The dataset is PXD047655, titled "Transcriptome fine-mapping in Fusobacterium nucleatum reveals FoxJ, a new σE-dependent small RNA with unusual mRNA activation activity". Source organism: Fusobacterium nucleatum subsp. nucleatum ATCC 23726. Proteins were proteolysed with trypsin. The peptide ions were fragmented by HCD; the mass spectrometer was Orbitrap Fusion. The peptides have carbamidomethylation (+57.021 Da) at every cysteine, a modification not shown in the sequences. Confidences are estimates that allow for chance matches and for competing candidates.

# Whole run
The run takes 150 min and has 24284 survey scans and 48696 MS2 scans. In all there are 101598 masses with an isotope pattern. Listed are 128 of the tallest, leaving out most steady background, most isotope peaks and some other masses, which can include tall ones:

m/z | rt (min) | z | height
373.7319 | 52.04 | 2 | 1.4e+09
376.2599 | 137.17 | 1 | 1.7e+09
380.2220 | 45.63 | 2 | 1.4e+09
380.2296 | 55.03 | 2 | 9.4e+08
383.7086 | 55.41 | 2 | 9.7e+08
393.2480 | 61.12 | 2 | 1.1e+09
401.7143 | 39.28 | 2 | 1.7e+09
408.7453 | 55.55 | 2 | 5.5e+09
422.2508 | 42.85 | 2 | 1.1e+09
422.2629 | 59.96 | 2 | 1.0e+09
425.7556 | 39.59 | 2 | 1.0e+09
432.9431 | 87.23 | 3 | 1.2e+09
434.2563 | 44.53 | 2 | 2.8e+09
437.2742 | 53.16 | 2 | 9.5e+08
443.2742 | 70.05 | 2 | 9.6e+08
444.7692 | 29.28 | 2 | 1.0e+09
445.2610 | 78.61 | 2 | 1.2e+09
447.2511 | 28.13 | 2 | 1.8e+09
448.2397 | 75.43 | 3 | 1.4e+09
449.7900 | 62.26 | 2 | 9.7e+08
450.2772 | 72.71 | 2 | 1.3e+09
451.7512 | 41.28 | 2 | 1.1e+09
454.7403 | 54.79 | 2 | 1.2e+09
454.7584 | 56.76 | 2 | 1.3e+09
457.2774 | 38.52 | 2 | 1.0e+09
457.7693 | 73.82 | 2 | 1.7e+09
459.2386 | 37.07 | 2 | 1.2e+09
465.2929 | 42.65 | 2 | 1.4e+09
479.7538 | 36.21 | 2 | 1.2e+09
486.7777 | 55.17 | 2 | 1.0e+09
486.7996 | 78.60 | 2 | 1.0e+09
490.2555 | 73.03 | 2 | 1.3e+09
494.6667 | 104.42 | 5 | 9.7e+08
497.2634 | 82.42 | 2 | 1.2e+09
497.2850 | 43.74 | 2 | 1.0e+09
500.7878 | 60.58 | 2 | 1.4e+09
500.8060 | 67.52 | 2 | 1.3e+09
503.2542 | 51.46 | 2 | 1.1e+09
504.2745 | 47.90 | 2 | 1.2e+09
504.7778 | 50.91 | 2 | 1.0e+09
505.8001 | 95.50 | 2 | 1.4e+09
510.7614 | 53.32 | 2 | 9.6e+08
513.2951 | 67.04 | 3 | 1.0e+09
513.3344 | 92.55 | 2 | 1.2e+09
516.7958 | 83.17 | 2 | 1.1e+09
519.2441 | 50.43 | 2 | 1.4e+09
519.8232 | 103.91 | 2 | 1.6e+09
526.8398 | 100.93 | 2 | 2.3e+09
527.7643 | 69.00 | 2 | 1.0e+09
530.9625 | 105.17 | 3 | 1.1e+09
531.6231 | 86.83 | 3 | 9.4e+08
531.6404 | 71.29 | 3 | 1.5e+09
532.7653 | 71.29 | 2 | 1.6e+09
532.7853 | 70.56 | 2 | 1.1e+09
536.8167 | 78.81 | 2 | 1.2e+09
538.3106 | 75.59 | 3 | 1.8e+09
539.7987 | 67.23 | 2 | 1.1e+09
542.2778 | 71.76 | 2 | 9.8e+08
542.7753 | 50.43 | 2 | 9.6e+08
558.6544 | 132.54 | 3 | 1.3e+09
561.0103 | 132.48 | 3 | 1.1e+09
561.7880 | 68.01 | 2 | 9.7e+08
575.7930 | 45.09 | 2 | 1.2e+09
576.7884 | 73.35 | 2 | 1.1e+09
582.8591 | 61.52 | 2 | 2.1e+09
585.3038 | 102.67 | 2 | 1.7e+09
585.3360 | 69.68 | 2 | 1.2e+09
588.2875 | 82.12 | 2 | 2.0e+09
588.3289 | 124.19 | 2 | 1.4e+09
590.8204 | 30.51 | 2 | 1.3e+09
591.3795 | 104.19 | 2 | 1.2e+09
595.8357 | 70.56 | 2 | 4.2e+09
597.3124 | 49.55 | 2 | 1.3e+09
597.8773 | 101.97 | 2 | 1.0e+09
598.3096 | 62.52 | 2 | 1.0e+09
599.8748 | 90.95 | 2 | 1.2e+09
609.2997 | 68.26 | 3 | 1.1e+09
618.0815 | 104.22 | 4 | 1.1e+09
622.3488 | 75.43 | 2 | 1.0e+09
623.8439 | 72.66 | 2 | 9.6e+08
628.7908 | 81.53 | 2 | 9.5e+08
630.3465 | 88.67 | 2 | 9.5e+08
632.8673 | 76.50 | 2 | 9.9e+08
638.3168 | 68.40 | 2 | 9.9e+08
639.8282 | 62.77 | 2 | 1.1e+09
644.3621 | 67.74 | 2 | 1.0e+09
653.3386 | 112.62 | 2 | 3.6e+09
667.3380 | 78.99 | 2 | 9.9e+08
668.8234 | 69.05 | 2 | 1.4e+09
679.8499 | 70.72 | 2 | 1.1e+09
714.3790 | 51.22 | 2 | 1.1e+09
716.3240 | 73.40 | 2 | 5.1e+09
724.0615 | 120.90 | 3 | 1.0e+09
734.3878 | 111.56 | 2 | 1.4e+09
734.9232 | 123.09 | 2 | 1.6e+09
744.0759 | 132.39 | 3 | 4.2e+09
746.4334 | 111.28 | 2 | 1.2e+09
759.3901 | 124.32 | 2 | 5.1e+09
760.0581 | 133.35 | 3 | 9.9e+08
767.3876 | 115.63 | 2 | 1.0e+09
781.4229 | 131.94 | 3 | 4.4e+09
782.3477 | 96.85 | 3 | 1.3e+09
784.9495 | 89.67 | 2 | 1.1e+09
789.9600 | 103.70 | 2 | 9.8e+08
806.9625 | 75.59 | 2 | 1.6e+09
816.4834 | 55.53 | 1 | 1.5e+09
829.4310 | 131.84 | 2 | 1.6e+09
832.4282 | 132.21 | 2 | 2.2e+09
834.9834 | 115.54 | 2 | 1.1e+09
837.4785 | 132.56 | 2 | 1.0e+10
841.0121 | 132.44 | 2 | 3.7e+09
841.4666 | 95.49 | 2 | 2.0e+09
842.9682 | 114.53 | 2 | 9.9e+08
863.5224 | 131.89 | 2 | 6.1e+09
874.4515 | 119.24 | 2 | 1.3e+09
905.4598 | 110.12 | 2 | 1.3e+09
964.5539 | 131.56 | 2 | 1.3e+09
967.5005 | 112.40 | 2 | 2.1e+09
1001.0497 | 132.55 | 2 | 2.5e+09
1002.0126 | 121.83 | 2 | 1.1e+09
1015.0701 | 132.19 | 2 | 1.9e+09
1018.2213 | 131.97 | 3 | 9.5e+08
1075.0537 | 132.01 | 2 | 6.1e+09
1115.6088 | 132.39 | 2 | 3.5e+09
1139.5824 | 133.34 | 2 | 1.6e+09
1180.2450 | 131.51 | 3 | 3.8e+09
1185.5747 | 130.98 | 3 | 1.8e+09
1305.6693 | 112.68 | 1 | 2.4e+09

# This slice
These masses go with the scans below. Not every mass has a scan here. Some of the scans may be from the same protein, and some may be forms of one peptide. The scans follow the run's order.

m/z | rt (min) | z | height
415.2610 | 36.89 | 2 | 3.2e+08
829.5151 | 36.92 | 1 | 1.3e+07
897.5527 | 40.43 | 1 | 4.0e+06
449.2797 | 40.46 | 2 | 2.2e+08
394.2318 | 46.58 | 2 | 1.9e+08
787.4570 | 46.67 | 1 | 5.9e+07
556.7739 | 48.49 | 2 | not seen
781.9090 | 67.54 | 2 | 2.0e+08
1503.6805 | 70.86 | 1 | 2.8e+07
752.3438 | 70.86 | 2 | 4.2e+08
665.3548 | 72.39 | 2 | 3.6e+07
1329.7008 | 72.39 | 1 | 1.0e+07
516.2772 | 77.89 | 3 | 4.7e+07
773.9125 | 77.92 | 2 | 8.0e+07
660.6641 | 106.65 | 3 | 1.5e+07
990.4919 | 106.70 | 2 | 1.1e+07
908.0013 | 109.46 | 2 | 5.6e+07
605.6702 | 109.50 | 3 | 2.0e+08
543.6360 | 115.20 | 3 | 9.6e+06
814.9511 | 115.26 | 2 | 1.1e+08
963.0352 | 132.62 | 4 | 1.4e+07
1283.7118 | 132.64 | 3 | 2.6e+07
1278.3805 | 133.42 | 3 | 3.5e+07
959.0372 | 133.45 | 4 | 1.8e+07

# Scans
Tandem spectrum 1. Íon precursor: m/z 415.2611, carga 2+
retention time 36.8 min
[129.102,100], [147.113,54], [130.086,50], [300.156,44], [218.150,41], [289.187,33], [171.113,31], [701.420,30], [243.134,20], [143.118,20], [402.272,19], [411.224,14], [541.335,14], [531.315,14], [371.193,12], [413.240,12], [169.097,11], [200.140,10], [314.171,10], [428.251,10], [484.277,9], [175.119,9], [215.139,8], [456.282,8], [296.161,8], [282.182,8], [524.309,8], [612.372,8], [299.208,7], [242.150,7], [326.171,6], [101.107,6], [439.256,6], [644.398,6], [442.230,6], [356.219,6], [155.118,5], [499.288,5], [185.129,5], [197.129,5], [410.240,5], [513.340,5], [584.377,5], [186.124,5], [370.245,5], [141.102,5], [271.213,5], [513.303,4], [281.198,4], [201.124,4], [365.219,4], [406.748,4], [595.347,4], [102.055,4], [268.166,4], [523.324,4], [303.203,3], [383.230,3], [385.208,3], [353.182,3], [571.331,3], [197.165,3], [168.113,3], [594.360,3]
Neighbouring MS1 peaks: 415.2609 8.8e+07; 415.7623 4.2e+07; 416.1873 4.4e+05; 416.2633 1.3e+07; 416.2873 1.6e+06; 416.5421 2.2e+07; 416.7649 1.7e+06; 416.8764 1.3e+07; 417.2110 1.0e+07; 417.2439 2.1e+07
Matched peaks: 147.113 -> y_1 +K; 218.150 -> y_2 +A; 289.187 -> y_3 +A; 402.272 -> y_4 +L; 531.315 -> y_5 +E; 644.398 -> y_6 +I; 701.420 -> y_7 +G; 186.124 -> b_2 +KG; 299.208 -> b_3 +I; 428.251 -> b_4 +E; 541.335 -> b_5 +L; 612.372 -> b_6 +A; 129.102 -> y_1-H2O; 130.086 -> y_1-NH3; 200.140 -> y_2-H2O; 201.124 -> y_2-NH3; 513.303 -> y_5-H2O; 168.113 -> b_2-H2O; 169.097 -> b_2-NH3; 281.198 -> b_3-H2O; 282.182 -> b_3-NH3; 410.240 -> b_4-H2O; 411.224 -> b_4-NH3; 523.324 -> b_5-H2O; 524.309 -> b_5-NH3; 594.360 -> b_6-H2O; 595.347 -> b_6-NH3; 101.107 -> a_1; 271.213 -> a_3; 513.340 -> a_5; 584.377 -> a_6; 406.748 -> precursor-NH3(2+); 143.118 -> internal-GI-CO; 171.113 -> internal-GI; 185.129 -> internal-LA; 215.139 -> internal-IE-CO; 243.134 -> internal-IE; 296.161 -> internal-ELA-H2O; 300.156 -> internal-GIE; 314.171 -> internal-ELA; 356.219 -> internal-IEL; 385.208 -> internal-ELAA; 413.240 -> internal-GIEL; 102.055 -> imm E
Putative peptide: KGIELAAK [0.99]

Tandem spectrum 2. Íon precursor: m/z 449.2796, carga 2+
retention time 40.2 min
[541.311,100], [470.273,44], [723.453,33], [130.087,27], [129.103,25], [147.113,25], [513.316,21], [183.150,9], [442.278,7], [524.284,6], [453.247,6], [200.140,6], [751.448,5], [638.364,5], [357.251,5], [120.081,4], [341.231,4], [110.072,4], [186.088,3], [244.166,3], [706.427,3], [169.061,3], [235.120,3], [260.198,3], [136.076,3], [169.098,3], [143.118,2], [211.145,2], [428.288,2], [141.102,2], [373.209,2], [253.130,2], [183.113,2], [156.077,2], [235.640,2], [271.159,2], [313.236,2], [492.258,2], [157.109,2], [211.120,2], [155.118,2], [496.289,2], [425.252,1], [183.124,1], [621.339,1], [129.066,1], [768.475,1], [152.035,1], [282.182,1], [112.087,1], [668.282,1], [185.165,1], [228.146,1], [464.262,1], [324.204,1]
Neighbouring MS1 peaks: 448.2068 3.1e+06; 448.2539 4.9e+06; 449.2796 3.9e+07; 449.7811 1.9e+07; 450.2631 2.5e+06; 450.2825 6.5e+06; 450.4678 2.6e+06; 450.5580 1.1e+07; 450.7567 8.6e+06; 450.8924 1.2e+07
Matched peaks: 147.113 -> y_1 +K; 260.198 -> y_2 +I; 357.251 -> y_3 +P; 428.288 -> y_4 +A; 228.146 -> b_2 +RA; 341.231 -> b_3 +L; 470.273 -> b_4 +E; 235.640 -> b_4(2+); 541.311 -> b_5 +A; 271.159 -> b_5(2+); 638.364 -> b_6 +P; 751.448 -> b_7 +I; 129.103 -> y_1-H2O; 130.087 -> y_1-NH3; 211.120 -> b_2-NH3; 324.204 -> b_3-NH3; 453.247 -> b_4-NH3; 524.284 -> b_5-NH3; 621.339 -> b_6-NH3; 313.236 -> a_3; 442.278 -> a_4; 513.316 -> a_5; 723.453 -> a_7; 141.102 -> internal-AP-CO; 169.098 -> internal-AP; 183.150 -> internal-PI-CO; 211.145 -> internal-PI; 282.182 -> internal-API; 112.087 -> imm R-NH3
Putative peptide: RALEAPIK [0.99]

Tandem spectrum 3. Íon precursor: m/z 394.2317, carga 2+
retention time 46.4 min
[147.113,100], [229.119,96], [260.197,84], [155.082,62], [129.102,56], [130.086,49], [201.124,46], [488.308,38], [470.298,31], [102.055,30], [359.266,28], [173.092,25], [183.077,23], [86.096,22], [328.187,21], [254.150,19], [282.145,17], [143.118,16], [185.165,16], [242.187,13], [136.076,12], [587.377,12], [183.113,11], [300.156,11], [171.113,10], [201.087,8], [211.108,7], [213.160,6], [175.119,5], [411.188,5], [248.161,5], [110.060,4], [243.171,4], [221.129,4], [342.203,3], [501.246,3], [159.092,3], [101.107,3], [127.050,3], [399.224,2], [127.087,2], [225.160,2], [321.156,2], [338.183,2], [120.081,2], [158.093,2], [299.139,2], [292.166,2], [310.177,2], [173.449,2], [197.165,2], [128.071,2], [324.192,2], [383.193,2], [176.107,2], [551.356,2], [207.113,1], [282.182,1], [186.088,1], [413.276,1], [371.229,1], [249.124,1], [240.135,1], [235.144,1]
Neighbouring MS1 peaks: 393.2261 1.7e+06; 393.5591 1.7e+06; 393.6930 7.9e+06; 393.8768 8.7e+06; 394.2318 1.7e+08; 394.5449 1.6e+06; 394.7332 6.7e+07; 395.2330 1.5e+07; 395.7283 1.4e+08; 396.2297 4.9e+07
Matched peaks: 147.113 -> y_1 +K; 260.197 -> y_2 +L; 359.266 -> y_3 +V; 488.308 -> y_4 +E; 587.377 -> y_5 +V; 201.087 -> b_2 +EA; 300.156 -> b_3 +V; 129.102 -> y_1-H2O; 130.086 -> y_1-NH3; 242.187 -> y_2-H2O; 243.171 -> y_2-NH3; 470.298 -> y_4-H2O; 183.077 -> b_2-H2O; 282.145 -> b_3-H2O; 411.188 -> b_4-H2O; 102.055 -> a_1; 173.092 -> a_2; 143.118 -> internal-AV-CO; 171.113 -> internal-AV; 185.165 -> internal-VL-CO; 201.124 -> internal-VE-CO; 211.108 -> internal-VE-H2O; 213.160 -> internal-VL; 229.119 -> internal-VE; 310.177 -> internal-VEV-H2O; 324.192 -> internal-EVL-H2O; 328.187 -> internal-VEV; 342.203 -> internal-EVL; 399.224 -> internal-AVEV; 86.096 -> imm L/I; 101.107 -> imm K
Putative peptide: EAVEVLK [0.99]

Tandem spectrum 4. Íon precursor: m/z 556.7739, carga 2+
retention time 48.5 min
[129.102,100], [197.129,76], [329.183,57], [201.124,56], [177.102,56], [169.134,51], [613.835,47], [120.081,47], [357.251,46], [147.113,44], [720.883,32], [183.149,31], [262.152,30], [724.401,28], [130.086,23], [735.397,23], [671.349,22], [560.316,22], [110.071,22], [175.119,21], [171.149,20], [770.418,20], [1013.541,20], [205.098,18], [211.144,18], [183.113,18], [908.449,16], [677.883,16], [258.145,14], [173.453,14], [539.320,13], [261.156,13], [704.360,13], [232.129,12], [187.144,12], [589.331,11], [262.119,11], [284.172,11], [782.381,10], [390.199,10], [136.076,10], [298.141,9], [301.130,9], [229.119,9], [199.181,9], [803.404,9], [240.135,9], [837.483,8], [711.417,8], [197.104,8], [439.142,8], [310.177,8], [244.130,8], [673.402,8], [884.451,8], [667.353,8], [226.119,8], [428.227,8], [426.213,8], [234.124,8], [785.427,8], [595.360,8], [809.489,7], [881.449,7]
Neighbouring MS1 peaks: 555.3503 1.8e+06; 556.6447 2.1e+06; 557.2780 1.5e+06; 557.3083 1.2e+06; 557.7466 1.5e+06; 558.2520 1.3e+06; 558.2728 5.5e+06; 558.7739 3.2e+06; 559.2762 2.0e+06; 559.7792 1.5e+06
Matched peaks: 147.113 -> y_1 +K; 390.199 -> y_3 +NE; 589.331 -> y_5 +AK; 704.360 -> y_6 +D; 426.213 -> y_7(2+) +F; 908.449 -> y_8 +G; 205.098 -> b_2 +GF; 262.119 -> b_3 +G; 129.102 -> y_1-H2O; 130.086 -> y_1-NH3; 258.145 -> y_2-H2O; 177.102 -> a_2; 234.124 -> a_3; 120.081 -> imm F
Putative peptide: GFGFDAKNEK [0.99]

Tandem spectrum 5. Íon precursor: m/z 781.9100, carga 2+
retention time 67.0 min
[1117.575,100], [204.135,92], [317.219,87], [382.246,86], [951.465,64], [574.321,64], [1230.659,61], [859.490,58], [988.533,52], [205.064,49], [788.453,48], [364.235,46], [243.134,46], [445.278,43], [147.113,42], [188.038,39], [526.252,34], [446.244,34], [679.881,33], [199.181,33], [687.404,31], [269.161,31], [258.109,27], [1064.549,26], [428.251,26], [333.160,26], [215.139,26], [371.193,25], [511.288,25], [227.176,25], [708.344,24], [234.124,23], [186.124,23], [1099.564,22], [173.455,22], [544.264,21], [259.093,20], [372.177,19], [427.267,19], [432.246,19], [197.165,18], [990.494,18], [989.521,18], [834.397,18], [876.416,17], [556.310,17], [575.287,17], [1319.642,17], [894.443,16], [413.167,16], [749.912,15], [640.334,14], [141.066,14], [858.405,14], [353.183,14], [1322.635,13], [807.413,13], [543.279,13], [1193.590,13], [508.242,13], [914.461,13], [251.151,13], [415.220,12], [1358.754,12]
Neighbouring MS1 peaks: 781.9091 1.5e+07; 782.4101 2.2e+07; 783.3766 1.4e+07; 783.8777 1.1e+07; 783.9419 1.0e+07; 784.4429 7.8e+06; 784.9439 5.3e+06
Matched peaks: 147.113 -> y_1 +K; 204.135 -> y_2 +G; 317.219 -> y_3 +L; 445.278 -> y_4 +Q; 574.321 -> y_5 +E; 687.404 -> y_6 +I; 788.453 -> y_7 +T; 859.490 -> y_8 +A; 988.533 -> y_9 +E; 1117.575 -> y_10 +E; 1230.659 -> y_11 +L; 1358.754 -> y_12 +K; 679.881 -> y_12(2+); 205.064 -> b_2 +GM(+15.99); 333.160 -> b_3 +K; 446.244 -> b_4 +L; 575.287 -> b_5 +E; 876.416 -> b_8 +EAT; 186.124 -> y_2-H2O; 427.267 -> y_4-H2O; 428.251 -> y_4-NH3; 556.310 -> y_5-H2O; 1099.564 -> y_10-H2O; 141.066 -> b_2-CH4SO; 269.161 -> b_3-CH4SO; 382.246 -> b_4-CH4SO; 511.288 -> b_5-CH4SO; 640.334 -> b_6-CH4SO; 858.405 -> b_8-H2O; 749.912 -> precursor-CH4SO(2+); 215.139 -> internal-TI; 243.134 -> internal-LE; 258.109 -> internal-EQ; 259.093 -> internal-EE; 353.183 -> internal-IEQ-H2O; 371.193 -> internal-IEQ; 372.177 -> internal-LEE; 415.220 -> internal-EATI
Putative peptide: GM(+15.99)KLEEATIEQLGK [0.99]

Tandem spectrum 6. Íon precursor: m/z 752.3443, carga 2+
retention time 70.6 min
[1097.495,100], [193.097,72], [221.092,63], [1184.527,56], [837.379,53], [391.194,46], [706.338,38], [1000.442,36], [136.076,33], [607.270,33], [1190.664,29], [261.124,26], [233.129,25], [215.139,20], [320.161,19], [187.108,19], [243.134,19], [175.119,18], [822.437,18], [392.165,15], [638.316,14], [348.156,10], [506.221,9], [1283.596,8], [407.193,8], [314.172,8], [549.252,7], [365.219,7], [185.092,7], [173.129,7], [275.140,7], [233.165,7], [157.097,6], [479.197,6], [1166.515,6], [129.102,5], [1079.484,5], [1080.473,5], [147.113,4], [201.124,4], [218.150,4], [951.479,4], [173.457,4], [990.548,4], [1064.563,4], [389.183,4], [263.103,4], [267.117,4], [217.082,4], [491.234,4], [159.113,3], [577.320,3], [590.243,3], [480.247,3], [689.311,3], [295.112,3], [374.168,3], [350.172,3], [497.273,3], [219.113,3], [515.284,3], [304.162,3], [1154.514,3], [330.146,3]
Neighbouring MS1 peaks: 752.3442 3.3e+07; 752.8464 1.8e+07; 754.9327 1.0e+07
Matched peaks: 175.119 -> y_1 +R; 304.162 -> y_2 +E; 391.194 -> y_3 +S; 506.221 -> y_4 +D; 607.270 -> y_5 +T; 706.338 -> y_6 +V; 837.379 -> y_7 +M; 1000.442 -> y_8 +Y; 1097.495 -> y_9 +P; 549.252 -> y_9(2+); 1184.527 -> y_10 +S; 1283.596 -> y_11 +V; 221.092 -> b_2 +GY; 320.161 -> b_3 +V; 407.193 -> b_4 +S; 374.168 -> y_3-NH3; 590.243 -> y_5-NH3; 689.311 -> y_6-NH3; 1079.484 -> y_9-H2O; 1080.473 -> y_9-NH3; 1166.515 -> y_10-H2O; 389.183 -> b_4-H2O; 193.097 -> a_2; 157.097 -> internal-SP-CO; 159.113 -> internal-VS-CO; 173.129 -> internal-VT-CO; 185.092 -> internal-SP; 187.108 -> internal-VS; 201.124 -> internal-VT; 217.082 -> internal-TD; 233.129 -> internal-PY-CO; 261.124 -> internal-PY; 267.117 -> internal-YM-CO; 295.112 -> internal-YM; 330.146 -> internal-SPY-H2O; 348.156 -> internal-SPY; 350.172 -> internal-YVS; 392.165 -> internal-PYM; 479.197 -> internal-SPYM; 491.234 -> internal-PYMV; 136.076 -> imm Y
Putative peptide: GYVSPYMVTDSER [0.99]

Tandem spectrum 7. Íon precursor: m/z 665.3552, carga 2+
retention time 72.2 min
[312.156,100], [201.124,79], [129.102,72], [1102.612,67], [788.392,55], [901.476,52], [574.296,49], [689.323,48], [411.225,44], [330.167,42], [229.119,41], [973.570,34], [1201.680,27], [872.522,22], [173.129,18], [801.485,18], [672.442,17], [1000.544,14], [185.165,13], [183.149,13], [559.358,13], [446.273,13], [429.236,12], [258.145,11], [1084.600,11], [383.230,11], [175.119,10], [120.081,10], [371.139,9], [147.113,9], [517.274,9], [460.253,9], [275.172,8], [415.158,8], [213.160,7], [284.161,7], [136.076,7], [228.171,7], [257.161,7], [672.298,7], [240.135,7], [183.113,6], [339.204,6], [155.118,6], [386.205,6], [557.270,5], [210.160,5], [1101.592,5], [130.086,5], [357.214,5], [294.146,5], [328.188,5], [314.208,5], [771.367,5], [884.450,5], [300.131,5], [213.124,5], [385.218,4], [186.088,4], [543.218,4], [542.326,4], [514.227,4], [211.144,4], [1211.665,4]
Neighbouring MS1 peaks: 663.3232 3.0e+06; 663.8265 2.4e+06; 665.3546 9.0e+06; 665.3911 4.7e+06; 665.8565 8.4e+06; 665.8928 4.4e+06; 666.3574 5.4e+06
Matched peaks: 147.113 -> y_1 +K; 275.172 -> y_2 +Q; 460.253 -> y_4 +GQ; 517.274 -> y_5 +G; 574.296 -> y_6 +G; 689.323 -> y_7 +D; 788.392 -> y_8 +V; 901.476 -> y_9 +I; 1000.544 -> y_10 +V; 1101.592 -> y_11 +T; 229.119 -> b_2 +DL; 330.167 -> b_3 +T; 429.236 -> b_4 +V; 542.326 -> b_5 +I; 129.102 -> y_1-H2O; 130.086 -> y_1-NH3; 257.161 -> y_2-H2O; 258.145 -> y_2-NH3; 385.218 -> y_3-H2O; 386.205 -> y_3-NH3; 557.270 -> y_6-NH3; 672.298 -> y_7-NH3; 771.367 -> y_8-NH3; 884.450 -> y_9-NH3; 312.156 -> b_3-H2O; 411.225 -> b_4-H2O; 201.124 -> a_2; 185.165 -> internal-VI-CO; 186.088 -> internal-GQ; 213.160 -> internal-VI; 300.131 -> internal-GGGQ; 314.208 -> internal-LTV; 328.188 -> internal-IVD
Putative peptide: DLTVIVDGGGQQK [0.99]
Probable co-eluting peptide: KVETAEILGITR, 2+, precursor 665.39. Ions: 175.119 -> y_1; 228.171 -> b_2; 357.214 -> b_3; 446.273 -> y_4; 559.358 -> y_5; 672.442 -> y_6; 801.485 -> y_7; 872.522 -> y_8; 973.570 -> y_9; 1102.612 -> y_10; 1201.680 -> y_11

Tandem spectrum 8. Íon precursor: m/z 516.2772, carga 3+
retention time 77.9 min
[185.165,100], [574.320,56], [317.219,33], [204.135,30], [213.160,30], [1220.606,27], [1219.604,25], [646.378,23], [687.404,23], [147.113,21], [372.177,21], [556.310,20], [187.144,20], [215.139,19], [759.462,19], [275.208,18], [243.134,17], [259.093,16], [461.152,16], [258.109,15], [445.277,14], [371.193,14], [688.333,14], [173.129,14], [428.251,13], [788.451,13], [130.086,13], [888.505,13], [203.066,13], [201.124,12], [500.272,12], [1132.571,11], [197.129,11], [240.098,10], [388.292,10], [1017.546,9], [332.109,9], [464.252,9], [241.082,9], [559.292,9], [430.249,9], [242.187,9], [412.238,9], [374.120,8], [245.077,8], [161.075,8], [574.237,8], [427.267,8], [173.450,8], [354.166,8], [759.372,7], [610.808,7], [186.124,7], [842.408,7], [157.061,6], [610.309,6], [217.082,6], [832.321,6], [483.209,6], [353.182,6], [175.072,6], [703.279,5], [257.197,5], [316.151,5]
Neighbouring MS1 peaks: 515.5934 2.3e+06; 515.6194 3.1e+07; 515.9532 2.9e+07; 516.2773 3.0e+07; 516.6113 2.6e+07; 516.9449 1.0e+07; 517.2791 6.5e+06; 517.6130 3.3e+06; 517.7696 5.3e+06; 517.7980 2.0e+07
Compared with scan 5, this peptide measures about 16.00 Da lighter. The peaks in common include that scan's y_1, y_2, y_3, y_4, y_5, y_6 and y_7. Shifted by that mass: scan 5's b_4 to 430.249, b_5 to 559.292.
Matched peaks: 147.113 -> y_1 +K; 204.135 -> y_2 +G; 317.219 -> y_3 +L; 445.277 -> y_4 +Q; 574.320 -> y_5 +E; 687.404 -> y_6 +I; 788.451 -> y_7 +T; 430.249 -> b_4; 559.292 -> b_5 +E; 688.333 -> b_6 +E; 759.372 -> b_7 +A; 130.086 -> y_1-NH3; 186.124 -> y_2-H2O; 427.267 -> y_4-H2O; 428.251 -> y_4-NH3; 556.310 -> y_5-H2O; 412.238 -> b_4-H2O; 842.408 -> b_8-H2O; 161.075 -> a_2; 353.182 -> internal-IEQ-H2O; 354.166 -> internal-LEE-H2O; 371.193 -> internal-IEQ; 372.177 -> internal-LEE; 500.272 -> internal-KLEE
Putative peptide: GMKLEEATIEQLGK [0.99]
Probable co-eluting peptide: LVISDEEIEEIKK, 3+, precursor 515.62. Ions: 213.160 -> b_2; 275.208 -> y_2; 388.292 -> y_3; 646.378 -> y_5; 759.462 -> y_6; 888.505 -> y_7; 1017.546 -> y_8; 1132.571 -> y_9; 1219.604 -> y_10

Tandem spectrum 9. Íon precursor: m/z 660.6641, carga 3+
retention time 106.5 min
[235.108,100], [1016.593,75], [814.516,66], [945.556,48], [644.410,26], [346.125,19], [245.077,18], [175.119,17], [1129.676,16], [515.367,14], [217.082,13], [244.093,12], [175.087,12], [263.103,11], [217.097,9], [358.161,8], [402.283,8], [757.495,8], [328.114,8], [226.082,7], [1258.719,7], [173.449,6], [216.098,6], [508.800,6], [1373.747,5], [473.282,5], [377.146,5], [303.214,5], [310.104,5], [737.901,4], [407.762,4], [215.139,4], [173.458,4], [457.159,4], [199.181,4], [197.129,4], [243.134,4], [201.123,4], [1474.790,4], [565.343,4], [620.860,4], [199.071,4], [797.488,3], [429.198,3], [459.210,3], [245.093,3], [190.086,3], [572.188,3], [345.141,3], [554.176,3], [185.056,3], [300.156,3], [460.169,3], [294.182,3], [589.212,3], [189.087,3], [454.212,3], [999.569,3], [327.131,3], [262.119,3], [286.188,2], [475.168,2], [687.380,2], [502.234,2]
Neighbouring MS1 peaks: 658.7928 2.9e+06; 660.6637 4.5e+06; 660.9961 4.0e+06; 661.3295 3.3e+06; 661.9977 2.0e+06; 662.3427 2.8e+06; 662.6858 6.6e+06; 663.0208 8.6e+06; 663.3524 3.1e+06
Matched peaks: 175.119 -> y_1 +R; 303.214 -> y_2 +K; 402.283 -> y_3 +V; 515.367 -> y_4 +I; 644.410 -> y_5 +E; 757.495 -> y_6 +I; 814.516 -> y_7 +G; 407.762 -> y_7(2+); 945.556 -> y_8 +M; 473.282 -> y_8(2+); 1016.593 -> y_9 +A; 508.800 -> y_9(2+); 1129.676 -> y_10 +I; 565.343 -> y_10(2+); 1258.719 -> y_11 +E; 1373.747 -> y_12 +D; 687.380 -> y_12(2+); 1474.790 -> y_13 +T; 737.901 -> y_13(2+); 263.103 -> b_2 +DF; 377.146 -> b_3 +N; 286.188 -> y_2-NH3; 797.488 -> y_7-NH3; 999.569 -> y_9-NH3; 620.860 -> y_11-H2O(2+); 245.093 -> b_2-H2O; 235.108 -> a_2; 189.087 -> internal-TD-CO; 199.071 -> internal-TD-H2O; 215.139 -> internal-EI-CO; 216.098 -> internal-NE-CO; 217.082 -> internal-TD; 226.082 -> internal-NE-H2O; 243.134 -> internal-EI; 244.093 -> internal-NE; 245.077 -> internal-DE; 262.119 -> internal-FN; 300.156 -> internal-GIE; 327.131 -> internal-NET-H2O; 328.114 -> internal-ETD-H2O; 345.141 -> internal-NET; 346.125 -> internal-ETD; 358.161 -> internal-DEI; 429.198 -> internal-DEIA; 459.210 -> internal-TDEI; 460.169 -> internal-NETD; 475.168 -> internal-ETDE
Putative peptide: DFNETDEIAMGIEIVKR [0.99]

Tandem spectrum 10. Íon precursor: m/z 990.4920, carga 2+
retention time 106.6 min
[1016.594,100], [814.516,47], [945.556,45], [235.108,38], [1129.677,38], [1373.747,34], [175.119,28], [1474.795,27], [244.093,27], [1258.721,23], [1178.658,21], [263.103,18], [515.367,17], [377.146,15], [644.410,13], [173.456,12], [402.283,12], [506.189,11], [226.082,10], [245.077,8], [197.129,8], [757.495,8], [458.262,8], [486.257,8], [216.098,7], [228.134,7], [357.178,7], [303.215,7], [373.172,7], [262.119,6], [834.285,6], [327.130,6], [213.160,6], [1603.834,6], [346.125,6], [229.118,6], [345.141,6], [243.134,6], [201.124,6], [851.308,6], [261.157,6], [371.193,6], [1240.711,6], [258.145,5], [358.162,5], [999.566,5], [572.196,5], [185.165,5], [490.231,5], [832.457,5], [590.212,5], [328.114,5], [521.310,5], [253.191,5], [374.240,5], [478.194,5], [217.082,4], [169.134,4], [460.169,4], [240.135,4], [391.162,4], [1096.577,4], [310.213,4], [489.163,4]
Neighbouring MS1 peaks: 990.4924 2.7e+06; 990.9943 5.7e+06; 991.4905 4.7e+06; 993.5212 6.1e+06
Same neutral mass as scan 9, in a different charge state and at about the same time. Shared peaks include that scan's y_6, y_7, y_8, y_9, y_10, y_11, y_12 and y_13.
Matched peaks: 175.119 -> y_1 +R; 303.215 -> y_2 +K; 402.283 -> y_3 +V; 515.367 -> y_4 +I; 644.410 -> y_5 +E; 757.495 -> y_6 +I; 814.516 -> y_7 +G; 945.556 -> y_8 +M; 1016.594 -> y_9 +A; 1129.677 -> y_10 +I; 1258.721 -> y_11 +E; 1373.747 -> y_12 +D; 1474.795 -> y_13 +T; 1603.834 -> y_14 +E; 263.103 -> b_2 +DF; 377.146 -> b_3 +N; 506.189 -> b_4 +E; 851.308 -> b_7 +TDE; 999.566 -> y_9-NH3; 1240.711 -> y_11-H2O; 489.163 -> b_4-NH3; 590.212 -> b_5-NH3; 834.285 -> b_7-NH3; 235.108 -> a_2; 478.194 -> a_4; 185.165 -> internal-IV-CO; 213.160 -> internal-IV; 216.098 -> internal-NE-CO; 217.082 -> internal-TD; 226.082 -> internal-NE-H2O; 243.134 -> internal-EI; 244.093 -> internal-NE; 245.077 -> internal-DE; 262.119 -> internal-FN; 327.130 -> internal-NET-H2O; 328.114 -> internal-ETD-H2O; 345.141 -> internal-NET; 346.125 -> internal-ETD; 358.162 -> internal-DEI; 391.162 -> internal-FNE; 460.169 -> internal-NETD
Putative peptide: DFNETDEIAMGIEIVKR [0.99]

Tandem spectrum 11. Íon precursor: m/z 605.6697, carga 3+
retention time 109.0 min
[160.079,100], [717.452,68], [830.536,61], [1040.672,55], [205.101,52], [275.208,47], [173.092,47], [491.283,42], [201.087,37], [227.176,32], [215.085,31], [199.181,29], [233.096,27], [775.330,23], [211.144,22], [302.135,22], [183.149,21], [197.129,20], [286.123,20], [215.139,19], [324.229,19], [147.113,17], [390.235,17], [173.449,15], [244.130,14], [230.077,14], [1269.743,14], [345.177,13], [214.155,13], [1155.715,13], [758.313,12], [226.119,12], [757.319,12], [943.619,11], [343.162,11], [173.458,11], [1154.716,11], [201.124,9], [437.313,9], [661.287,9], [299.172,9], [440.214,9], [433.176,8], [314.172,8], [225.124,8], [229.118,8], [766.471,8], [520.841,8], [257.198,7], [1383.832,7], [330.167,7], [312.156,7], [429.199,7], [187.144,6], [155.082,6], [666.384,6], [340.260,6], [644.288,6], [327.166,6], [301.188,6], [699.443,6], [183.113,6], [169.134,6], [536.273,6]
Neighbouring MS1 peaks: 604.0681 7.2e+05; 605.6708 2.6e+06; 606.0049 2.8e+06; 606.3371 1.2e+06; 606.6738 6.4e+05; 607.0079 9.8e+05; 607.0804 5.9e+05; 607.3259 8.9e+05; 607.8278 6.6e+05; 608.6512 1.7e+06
Matched peaks: 147.113 -> y_1 +K; 275.208 -> y_2 +K; 390.235 -> y_3 +D; 491.283 -> y_4 +T; 717.452 -> y_6 +LL; 830.536 -> y_7 +I; 943.619 -> y_8 +L; 1040.672 -> y_9 +P; 520.841 -> y_9(2+); 1154.716 -> y_10 +N; 1269.743 -> y_11 +D; 233.096 -> b_2 +MT; 433.176 -> b_4 +AE; 661.287 -> b_6 +LD; 775.330 -> b_7 +N; 257.198 -> y_2-H2O; 699.443 -> y_6-H2O; 215.085 -> b_2-H2O; 286.123 -> b_3-H2O; 757.319 -> b_7-H2O; 205.101 -> a_2; 155.082 -> internal-TA-H2O; 173.092 -> internal-TA; 183.149 -> internal-PL-CO; 187.144 -> internal-LT-CO; 197.129 -> internal-LT-H2O; 199.181 -> internal-LI-CO; 201.087 -> internal-AE; 201.124 -> internal-LD-CO; 211.144 -> internal-PL; 215.139 -> internal-LT; 227.176 -> internal-LI; 229.118 -> internal-LD; 230.077 -> internal-DN; 244.130 -> internal-DK; 302.135 -> internal-TAE; 312.156 -> internal-LTD-H2O; 314.172 -> internal-AEL; 324.229 -> internal-PLI; 327.166 -> internal-TDK-H2O; 330.167 -> internal-LTD; 340.260 -> internal-LIL; 343.162 -> internal-LDN; 345.177 -> internal-TDK; 429.199 -> internal-AELD; 437.313 -> internal-PLIL; 440.214 -> internal-LDNP; 1155.715 -> y_10 M+1
Putative peptide: MTAELDNPLILLTDKK [0.99]

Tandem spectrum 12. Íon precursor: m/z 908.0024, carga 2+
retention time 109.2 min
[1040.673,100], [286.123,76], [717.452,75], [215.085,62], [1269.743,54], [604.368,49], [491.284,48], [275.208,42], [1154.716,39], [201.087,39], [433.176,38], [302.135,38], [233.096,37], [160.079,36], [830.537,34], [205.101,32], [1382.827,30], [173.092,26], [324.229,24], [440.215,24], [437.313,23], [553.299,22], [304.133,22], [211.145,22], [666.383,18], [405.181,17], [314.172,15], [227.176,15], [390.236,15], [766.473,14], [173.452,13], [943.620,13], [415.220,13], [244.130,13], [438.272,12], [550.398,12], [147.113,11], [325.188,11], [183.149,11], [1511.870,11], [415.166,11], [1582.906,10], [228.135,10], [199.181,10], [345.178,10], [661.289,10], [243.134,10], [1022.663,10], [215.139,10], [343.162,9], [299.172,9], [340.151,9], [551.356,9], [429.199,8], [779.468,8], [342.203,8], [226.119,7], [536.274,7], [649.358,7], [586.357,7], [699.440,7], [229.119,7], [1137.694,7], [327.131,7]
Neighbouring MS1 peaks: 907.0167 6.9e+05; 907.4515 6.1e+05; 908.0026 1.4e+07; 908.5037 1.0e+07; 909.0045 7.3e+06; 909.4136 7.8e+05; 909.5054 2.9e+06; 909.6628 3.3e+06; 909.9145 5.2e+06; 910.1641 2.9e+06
The same neutral mass as scan 11, in a different charge state and at about the same time. Recurring here: scan 11's y_3, y_4, y_6, y_7, y_8, y_9, y_10 and y_11.
Matched peaks: 147.113 -> y_1 +K; 275.208 -> y_2 +K; 390.236 -> y_3 +D; 491.284 -> y_4 +T; 604.368 -> y_5 +L; 717.452 -> y_6 +L; 830.537 -> y_7 +I; 943.620 -> y_8 +L; 1040.673 -> y_9 +P; 1154.716 -> y_10 +N; 1269.743 -> y_11 +D; 1382.827 -> y_12 +L; 1511.870 -> y_13 +E; 1582.906 -> y_14 +A; 233.096 -> b_2 +MT; 304.133 -> b_3 +A; 433.176 -> b_4 +E; 661.289 -> b_6 +LD; 586.357 -> y_5-H2O; 699.440 -> y_6-H2O; 1022.663 -> y_9-H2O; 1137.694 -> y_10-NH3; 215.085 -> b_2-H2O; 286.123 -> b_3-H2O; 415.166 -> b_4-H2O; 205.101 -> a_2; 405.181 -> a_4; 173.092 -> internal-TA; 183.149 -> internal-PL-CO; 199.181 -> internal-LI-CO; 201.087 -> internal-AE; 211.145 -> internal-PL; 215.139 -> internal-LT; 227.176 -> internal-LI; 229.119 -> internal-LD; 243.134 -> internal-EL; 244.130 -> internal-DK; 302.135 -> internal-TAE; 314.172 -> internal-AEL; 324.229 -> internal-PLI; 325.188 -> internal-NPL; 327.131 -> internal-DNP; 343.162 -> internal-LDN; 345.178 -> internal-TDK; 415.220 -> internal-TAEL; 429.199 -> internal-AELD; 437.313 -> internal-PLIL; 438.272 -> internal-NPLI; 440.215 -> internal-LDNP; 550.398 -> internal-PLILL
Putative peptide: MTAELDNPLILLTDKK [0.99]

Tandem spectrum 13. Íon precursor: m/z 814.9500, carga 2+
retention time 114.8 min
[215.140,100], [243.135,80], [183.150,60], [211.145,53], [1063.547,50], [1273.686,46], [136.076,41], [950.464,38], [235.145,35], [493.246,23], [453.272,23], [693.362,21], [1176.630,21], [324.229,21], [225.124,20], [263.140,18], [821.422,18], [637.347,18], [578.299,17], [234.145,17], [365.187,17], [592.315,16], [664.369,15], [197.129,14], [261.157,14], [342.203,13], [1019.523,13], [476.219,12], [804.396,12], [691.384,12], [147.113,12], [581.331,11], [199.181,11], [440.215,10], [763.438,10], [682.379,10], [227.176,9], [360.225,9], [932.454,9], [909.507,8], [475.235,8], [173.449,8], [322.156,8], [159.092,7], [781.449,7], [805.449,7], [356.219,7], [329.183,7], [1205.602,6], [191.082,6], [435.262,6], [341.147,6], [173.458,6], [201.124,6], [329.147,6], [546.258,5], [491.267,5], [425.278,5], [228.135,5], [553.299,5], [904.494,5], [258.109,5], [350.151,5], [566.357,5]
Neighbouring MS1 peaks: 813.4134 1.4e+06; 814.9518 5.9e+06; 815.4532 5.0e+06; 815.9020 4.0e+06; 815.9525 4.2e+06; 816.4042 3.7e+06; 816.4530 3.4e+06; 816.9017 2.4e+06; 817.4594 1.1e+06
Matched peaks: 147.113 -> y_1 +K; 234.145 -> y_2 +S; 365.187 -> y_3 +M; 493.246 -> y_4 +Q; 592.315 -> y_5 +V; 693.362 -> y_6 +T; 821.422 -> y_7 +Q; 950.464 -> y_8 +E; 1063.547 -> y_9 +L; 1176.630 -> y_10 +L; 1273.686 -> y_11 +P; 637.347 -> y_11(2+); 243.135 -> b_2 +EL; 356.219 -> b_3 +L; 453.272 -> b_4 +P; 566.357 -> b_5 +L; 475.235 -> y_4-H2O; 476.219 -> y_4-NH3; 804.396 -> y_7-NH3; 932.454 -> y_8-H2O; 225.124 -> b_2-H2O; 435.262 -> b_4-H2O; 215.140 -> a_2; 425.278 -> a_4; 183.150 -> internal-LP-CO; 199.181 -> internal-LL-CO; 201.124 -> internal-TV; 211.145 -> internal-LP; 227.176 -> internal-LL; 228.135 -> internal-VQ; 258.109 -> internal-EQ; 324.229 -> internal-LLP; 329.183 -> internal-QTV; 581.331 -> internal-PLLEQ; 682.379 -> internal-PLLEQT
Putative peptide: ELLPLLEQTVQMSK [0.99]

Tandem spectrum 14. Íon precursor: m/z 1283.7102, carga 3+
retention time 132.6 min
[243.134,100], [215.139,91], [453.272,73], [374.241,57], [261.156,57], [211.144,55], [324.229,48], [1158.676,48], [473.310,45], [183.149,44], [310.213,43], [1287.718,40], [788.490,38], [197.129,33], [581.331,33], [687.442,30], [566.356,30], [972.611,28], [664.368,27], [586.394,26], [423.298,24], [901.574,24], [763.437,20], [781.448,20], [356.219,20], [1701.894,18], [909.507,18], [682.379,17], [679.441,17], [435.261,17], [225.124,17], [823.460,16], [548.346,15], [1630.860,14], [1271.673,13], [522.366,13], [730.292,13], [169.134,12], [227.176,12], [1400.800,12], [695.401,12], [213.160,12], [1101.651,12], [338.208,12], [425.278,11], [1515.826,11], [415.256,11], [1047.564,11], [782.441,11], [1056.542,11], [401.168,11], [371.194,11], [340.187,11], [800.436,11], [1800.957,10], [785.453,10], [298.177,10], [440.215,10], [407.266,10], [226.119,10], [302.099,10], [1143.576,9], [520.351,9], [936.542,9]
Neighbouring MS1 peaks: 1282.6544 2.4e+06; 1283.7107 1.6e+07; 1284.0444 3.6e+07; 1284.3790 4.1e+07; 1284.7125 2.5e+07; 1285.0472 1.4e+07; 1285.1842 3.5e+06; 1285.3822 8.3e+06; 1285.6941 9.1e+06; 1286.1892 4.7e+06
Relative to scan 13, this peptide measures about 2220.22 Da heavier. Shared peaks include that scan's b_2, b_3, b_4 and b_5.
Matched peaks: 261.156 -> y_2 +NK; 374.241 -> y_3 +I; 473.310 -> y_4 +V; 586.394 -> y_5 +L; 687.442 -> y_6 +T; 788.490 -> y_7 +T; 901.574 -> y_8 +L; 972.611 -> y_9 +A; 1101.651 -> y_10 +E; 1158.676 -> y_11 +G; 1287.718 -> y_12 +E; 1400.800 -> y_13 +I; 1515.826 -> y_14 +D; 1630.860 -> y_15 +D; 1701.894 -> y_16 +A; 1800.957 -> y_17 +V; 243.134 -> b_2 +EL; 356.219 -> b_3 +L; 453.272 -> b_4 +P; 566.356 -> b_5 +L; 679.441 -> b_6 +L; 936.542 -> b_8 +EQ; 225.124 -> b_2-H2O; 338.208 -> b_3-H2O; 435.261 -> b_4-H2O; 548.346 -> b_5-H2O; 215.139 -> a_2; 425.278 -> a_4; 169.134 -> internal-PV-CO; 183.149 -> internal-LP-CO; 197.129 -> internal-PV; 211.144 -> internal-LP; 213.160 -> internal-VL; 227.176 -> internal-LL; 302.099 -> internal-ADD; 310.213 -> internal-PVL; 324.229 -> internal-LLP; 371.194 -> internal-LEQ; 401.168 -> internal-VADD; 415.256 -> internal-TTLV; 423.298 -> internal-PVLI; 522.366 -> internal-PVLIV; 581.331 -> internal-PLLEQ; 682.379 -> internal-PLLEQT
Putative peptide: ELLPLLEQTVQM(+15.99)SKPVLIVADDIEGEALTTLVINK [0.99]

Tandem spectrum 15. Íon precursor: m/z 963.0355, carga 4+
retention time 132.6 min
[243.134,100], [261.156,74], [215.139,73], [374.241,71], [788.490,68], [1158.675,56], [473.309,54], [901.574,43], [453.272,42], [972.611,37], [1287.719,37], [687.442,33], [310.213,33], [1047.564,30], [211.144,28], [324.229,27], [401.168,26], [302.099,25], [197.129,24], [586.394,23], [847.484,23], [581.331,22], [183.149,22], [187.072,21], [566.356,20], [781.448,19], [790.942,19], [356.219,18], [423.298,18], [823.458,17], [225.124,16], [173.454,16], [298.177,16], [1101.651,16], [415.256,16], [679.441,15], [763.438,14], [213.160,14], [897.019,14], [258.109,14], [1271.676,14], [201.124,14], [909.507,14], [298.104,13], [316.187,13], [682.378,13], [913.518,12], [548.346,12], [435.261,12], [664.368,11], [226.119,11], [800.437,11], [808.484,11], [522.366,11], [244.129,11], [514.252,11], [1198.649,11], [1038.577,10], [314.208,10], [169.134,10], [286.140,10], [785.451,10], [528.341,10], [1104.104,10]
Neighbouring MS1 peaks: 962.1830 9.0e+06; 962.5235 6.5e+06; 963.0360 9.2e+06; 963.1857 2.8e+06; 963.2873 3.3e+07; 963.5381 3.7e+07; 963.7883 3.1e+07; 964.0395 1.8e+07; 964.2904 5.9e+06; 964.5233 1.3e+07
The same neutral mass as scan 14, at another charge and at about the same time. Shared peaks include that scan's y_5, y_6, y_7, y_8, y_9, y_10, y_11 and y_12.
Matched peaks: 261.156 -> y_2 +NK; 374.241 -> y_3 +I; 473.309 -> y_4 +V; 586.394 -> y_5 +L; 687.442 -> y_6 +T; 788.490 -> y_7 +T; 901.574 -> y_8 +L; 972.611 -> y_9 +A; 1101.651 -> y_10 +E; 1158.675 -> y_11 +G; 1287.719 -> y_12 +E; 243.134 -> b_2 +EL; 356.219 -> b_3 +L; 453.272 -> b_4 +P; 566.356 -> b_5 +L; 679.441 -> b_6 +L; 808.484 -> b_7 +E; 244.129 -> y_2-NH3; 225.124 -> b_2-H2O; 435.261 -> b_4-H2O; 548.346 -> b_5-H2O; 215.139 -> a_2; 169.134 -> internal-PV-CO; 183.149 -> internal-LP-CO; 187.072 -> internal-AD; 197.129 -> internal-PV; 201.124 -> internal-TV; 211.144 -> internal-LP; 213.160 -> internal-VL; 258.109 -> internal-EQ; 286.140 -> internal-VAD; 298.177 -> internal-LTT-H2O; 302.099 -> internal-ADD; 310.213 -> internal-PVL; 314.208 -> internal-TLV; 316.187 -> internal-LTT; 324.229 -> internal-LLP; 401.168 -> internal-VADD; 415.256 -> internal-TTLV; 423.298 -> internal-PVLI; 522.366 -> internal-PVLIV; 581.331 -> internal-PLLEQ; 682.378 -> internal-PLLEQT
Putative peptide: ELLPLLEQTVQM(+15.99)SKPVLIVADDIEGEALTTLVINK [0.99]

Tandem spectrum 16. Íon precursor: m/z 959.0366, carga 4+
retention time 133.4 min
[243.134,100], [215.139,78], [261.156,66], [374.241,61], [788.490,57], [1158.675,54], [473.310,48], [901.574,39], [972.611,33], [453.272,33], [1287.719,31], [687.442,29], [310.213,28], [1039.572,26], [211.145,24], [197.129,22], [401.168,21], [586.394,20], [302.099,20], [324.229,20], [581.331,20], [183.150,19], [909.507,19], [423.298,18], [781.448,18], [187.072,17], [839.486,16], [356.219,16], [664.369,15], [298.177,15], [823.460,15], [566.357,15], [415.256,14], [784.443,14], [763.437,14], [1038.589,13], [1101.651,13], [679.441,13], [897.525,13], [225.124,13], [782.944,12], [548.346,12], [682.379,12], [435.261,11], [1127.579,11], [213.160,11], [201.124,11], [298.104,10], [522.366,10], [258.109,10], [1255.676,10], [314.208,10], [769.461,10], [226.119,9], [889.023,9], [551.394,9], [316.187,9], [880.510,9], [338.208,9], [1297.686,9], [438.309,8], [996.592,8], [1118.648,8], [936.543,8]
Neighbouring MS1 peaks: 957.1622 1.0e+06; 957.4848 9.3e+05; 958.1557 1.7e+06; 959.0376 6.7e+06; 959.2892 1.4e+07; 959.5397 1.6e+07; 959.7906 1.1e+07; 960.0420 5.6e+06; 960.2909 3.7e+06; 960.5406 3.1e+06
Against scan 14, this peptide measures about 15.99 Da lighter. Shared peaks include that scan's y_5, y_6, y_7, y_8, y_9, y_10, y_11 and y_12.
Matched peaks: 261.156 -> y_2 +NK; 374.241 -> y_3 +I; 473.310 -> y_4 +V; 586.394 -> y_5 +L; 687.442 -> y_6 +T; 788.490 -> y_7 +T; 901.574 -> y_8 +L; 972.611 -> y_9 +A; 1101.651 -> y_10 +E; 1158.675 -> y_11 +G; 1287.719 -> y_12 +E; 243.134 -> b_2 +EL; 356.219 -> b_3 +L; 453.272 -> b_4 +P; 566.357 -> b_5 +L; 679.441 -> b_6 +L; 936.543 -> b_8 +EQ; 225.124 -> b_2-H2O; 338.208 -> b_3-H2O; 435.261 -> b_4-H2O; 548.346 -> b_5-H2O; 1118.648 -> b_10-H2O; 215.139 -> a_2; 183.150 -> internal-LP-CO; 187.072 -> internal-AD; 197.129 -> internal-PV; 201.124 -> internal-TV; 211.145 -> internal-LP; 213.160 -> internal-VL; 258.109 -> internal-EQ; 298.177 -> internal-LTT-H2O; 302.099 -> internal-ADD; 310.213 -> internal-PVL; 314.208 -> internal-TLV; 316.187 -> internal-LTT; 324.229 -> internal-LLP; 401.168 -> internal-VADD; 415.256 -> internal-TTLV; 423.298 -> internal-PVLI; 438.309 -> internal-KPVL; 522.366 -> internal-PVLIV; 581.331 -> internal-PLLEQ; 682.379 -> internal-PLLEQT
Putative peptide: ELLPLLEQTVQMSKPVLIVADDIEGEALTTLVINK [0.99]

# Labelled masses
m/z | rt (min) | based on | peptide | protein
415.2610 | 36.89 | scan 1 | KGIELAAK | groEL
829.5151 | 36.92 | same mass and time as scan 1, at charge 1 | KGIELAAK | groEL
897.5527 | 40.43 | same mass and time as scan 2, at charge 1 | RALEAPIK | groEL
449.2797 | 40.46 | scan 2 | RALEAPIK | groEL
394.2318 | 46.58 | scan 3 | EAVEVLK | groEL
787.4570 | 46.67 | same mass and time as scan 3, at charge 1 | EAVEVLK | groEL
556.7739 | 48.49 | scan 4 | GFGFDAKNEK | groEL
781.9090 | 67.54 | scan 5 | GM(+15.99)KLEEATIEQLGK | groEL
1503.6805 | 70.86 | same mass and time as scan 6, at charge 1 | GYVSPYMVTDSER | groEL
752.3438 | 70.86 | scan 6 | GYVSPYMVTDSER | groEL
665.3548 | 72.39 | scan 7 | DLTVIVDGGGQQK | groEL
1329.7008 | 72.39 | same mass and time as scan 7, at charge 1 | DLTVIVDGGGQQK | groEL
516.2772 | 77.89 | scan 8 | GMKLEEATIEQLGK | groEL
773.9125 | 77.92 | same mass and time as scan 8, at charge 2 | GMKLEEATIEQLGK | groEL
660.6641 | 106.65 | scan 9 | DFNETDEIAMGIEIVKR | groEL
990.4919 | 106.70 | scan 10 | DFNETDEIAMGIEIVKR | groEL
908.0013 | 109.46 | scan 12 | MTAELDNPLILLTDKK | groEL
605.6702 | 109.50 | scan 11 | MTAELDNPLILLTDKK | groEL
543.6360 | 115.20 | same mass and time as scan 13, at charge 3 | ELLPLLEQTVQMSK | groEL
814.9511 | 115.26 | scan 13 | ELLPLLEQTVQMSK | groEL
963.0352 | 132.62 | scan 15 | ELLPLLEQTVQM(+15.99)SKPVLIVADDIEGEALTTLVINK | groEL
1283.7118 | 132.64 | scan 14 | ELLPLLEQTVQM(+15.99)SKPVLIVADDIEGEALTTLVINK | groEL
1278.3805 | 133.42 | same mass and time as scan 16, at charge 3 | ELLPLLEQTVQMSKPVLIVADDIEGEALTTLVINK | groEL
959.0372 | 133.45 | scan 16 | ELLPLLEQTVQMSKPVLIVADDIEGEALTTLVINK | groEL

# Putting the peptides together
- Scans 1, 2, 3, 4, 5, 6, 7, 8, 9, 10, 11, 12, 13, 14, 15 and 16: 11 peptides of Chaperonin GroEL (groEL, Q8R5X7). These scans cover residues 117-131, 196-224, 230-264, 304-317, 326-338, 426-449 and 472-481 of its 539 residues.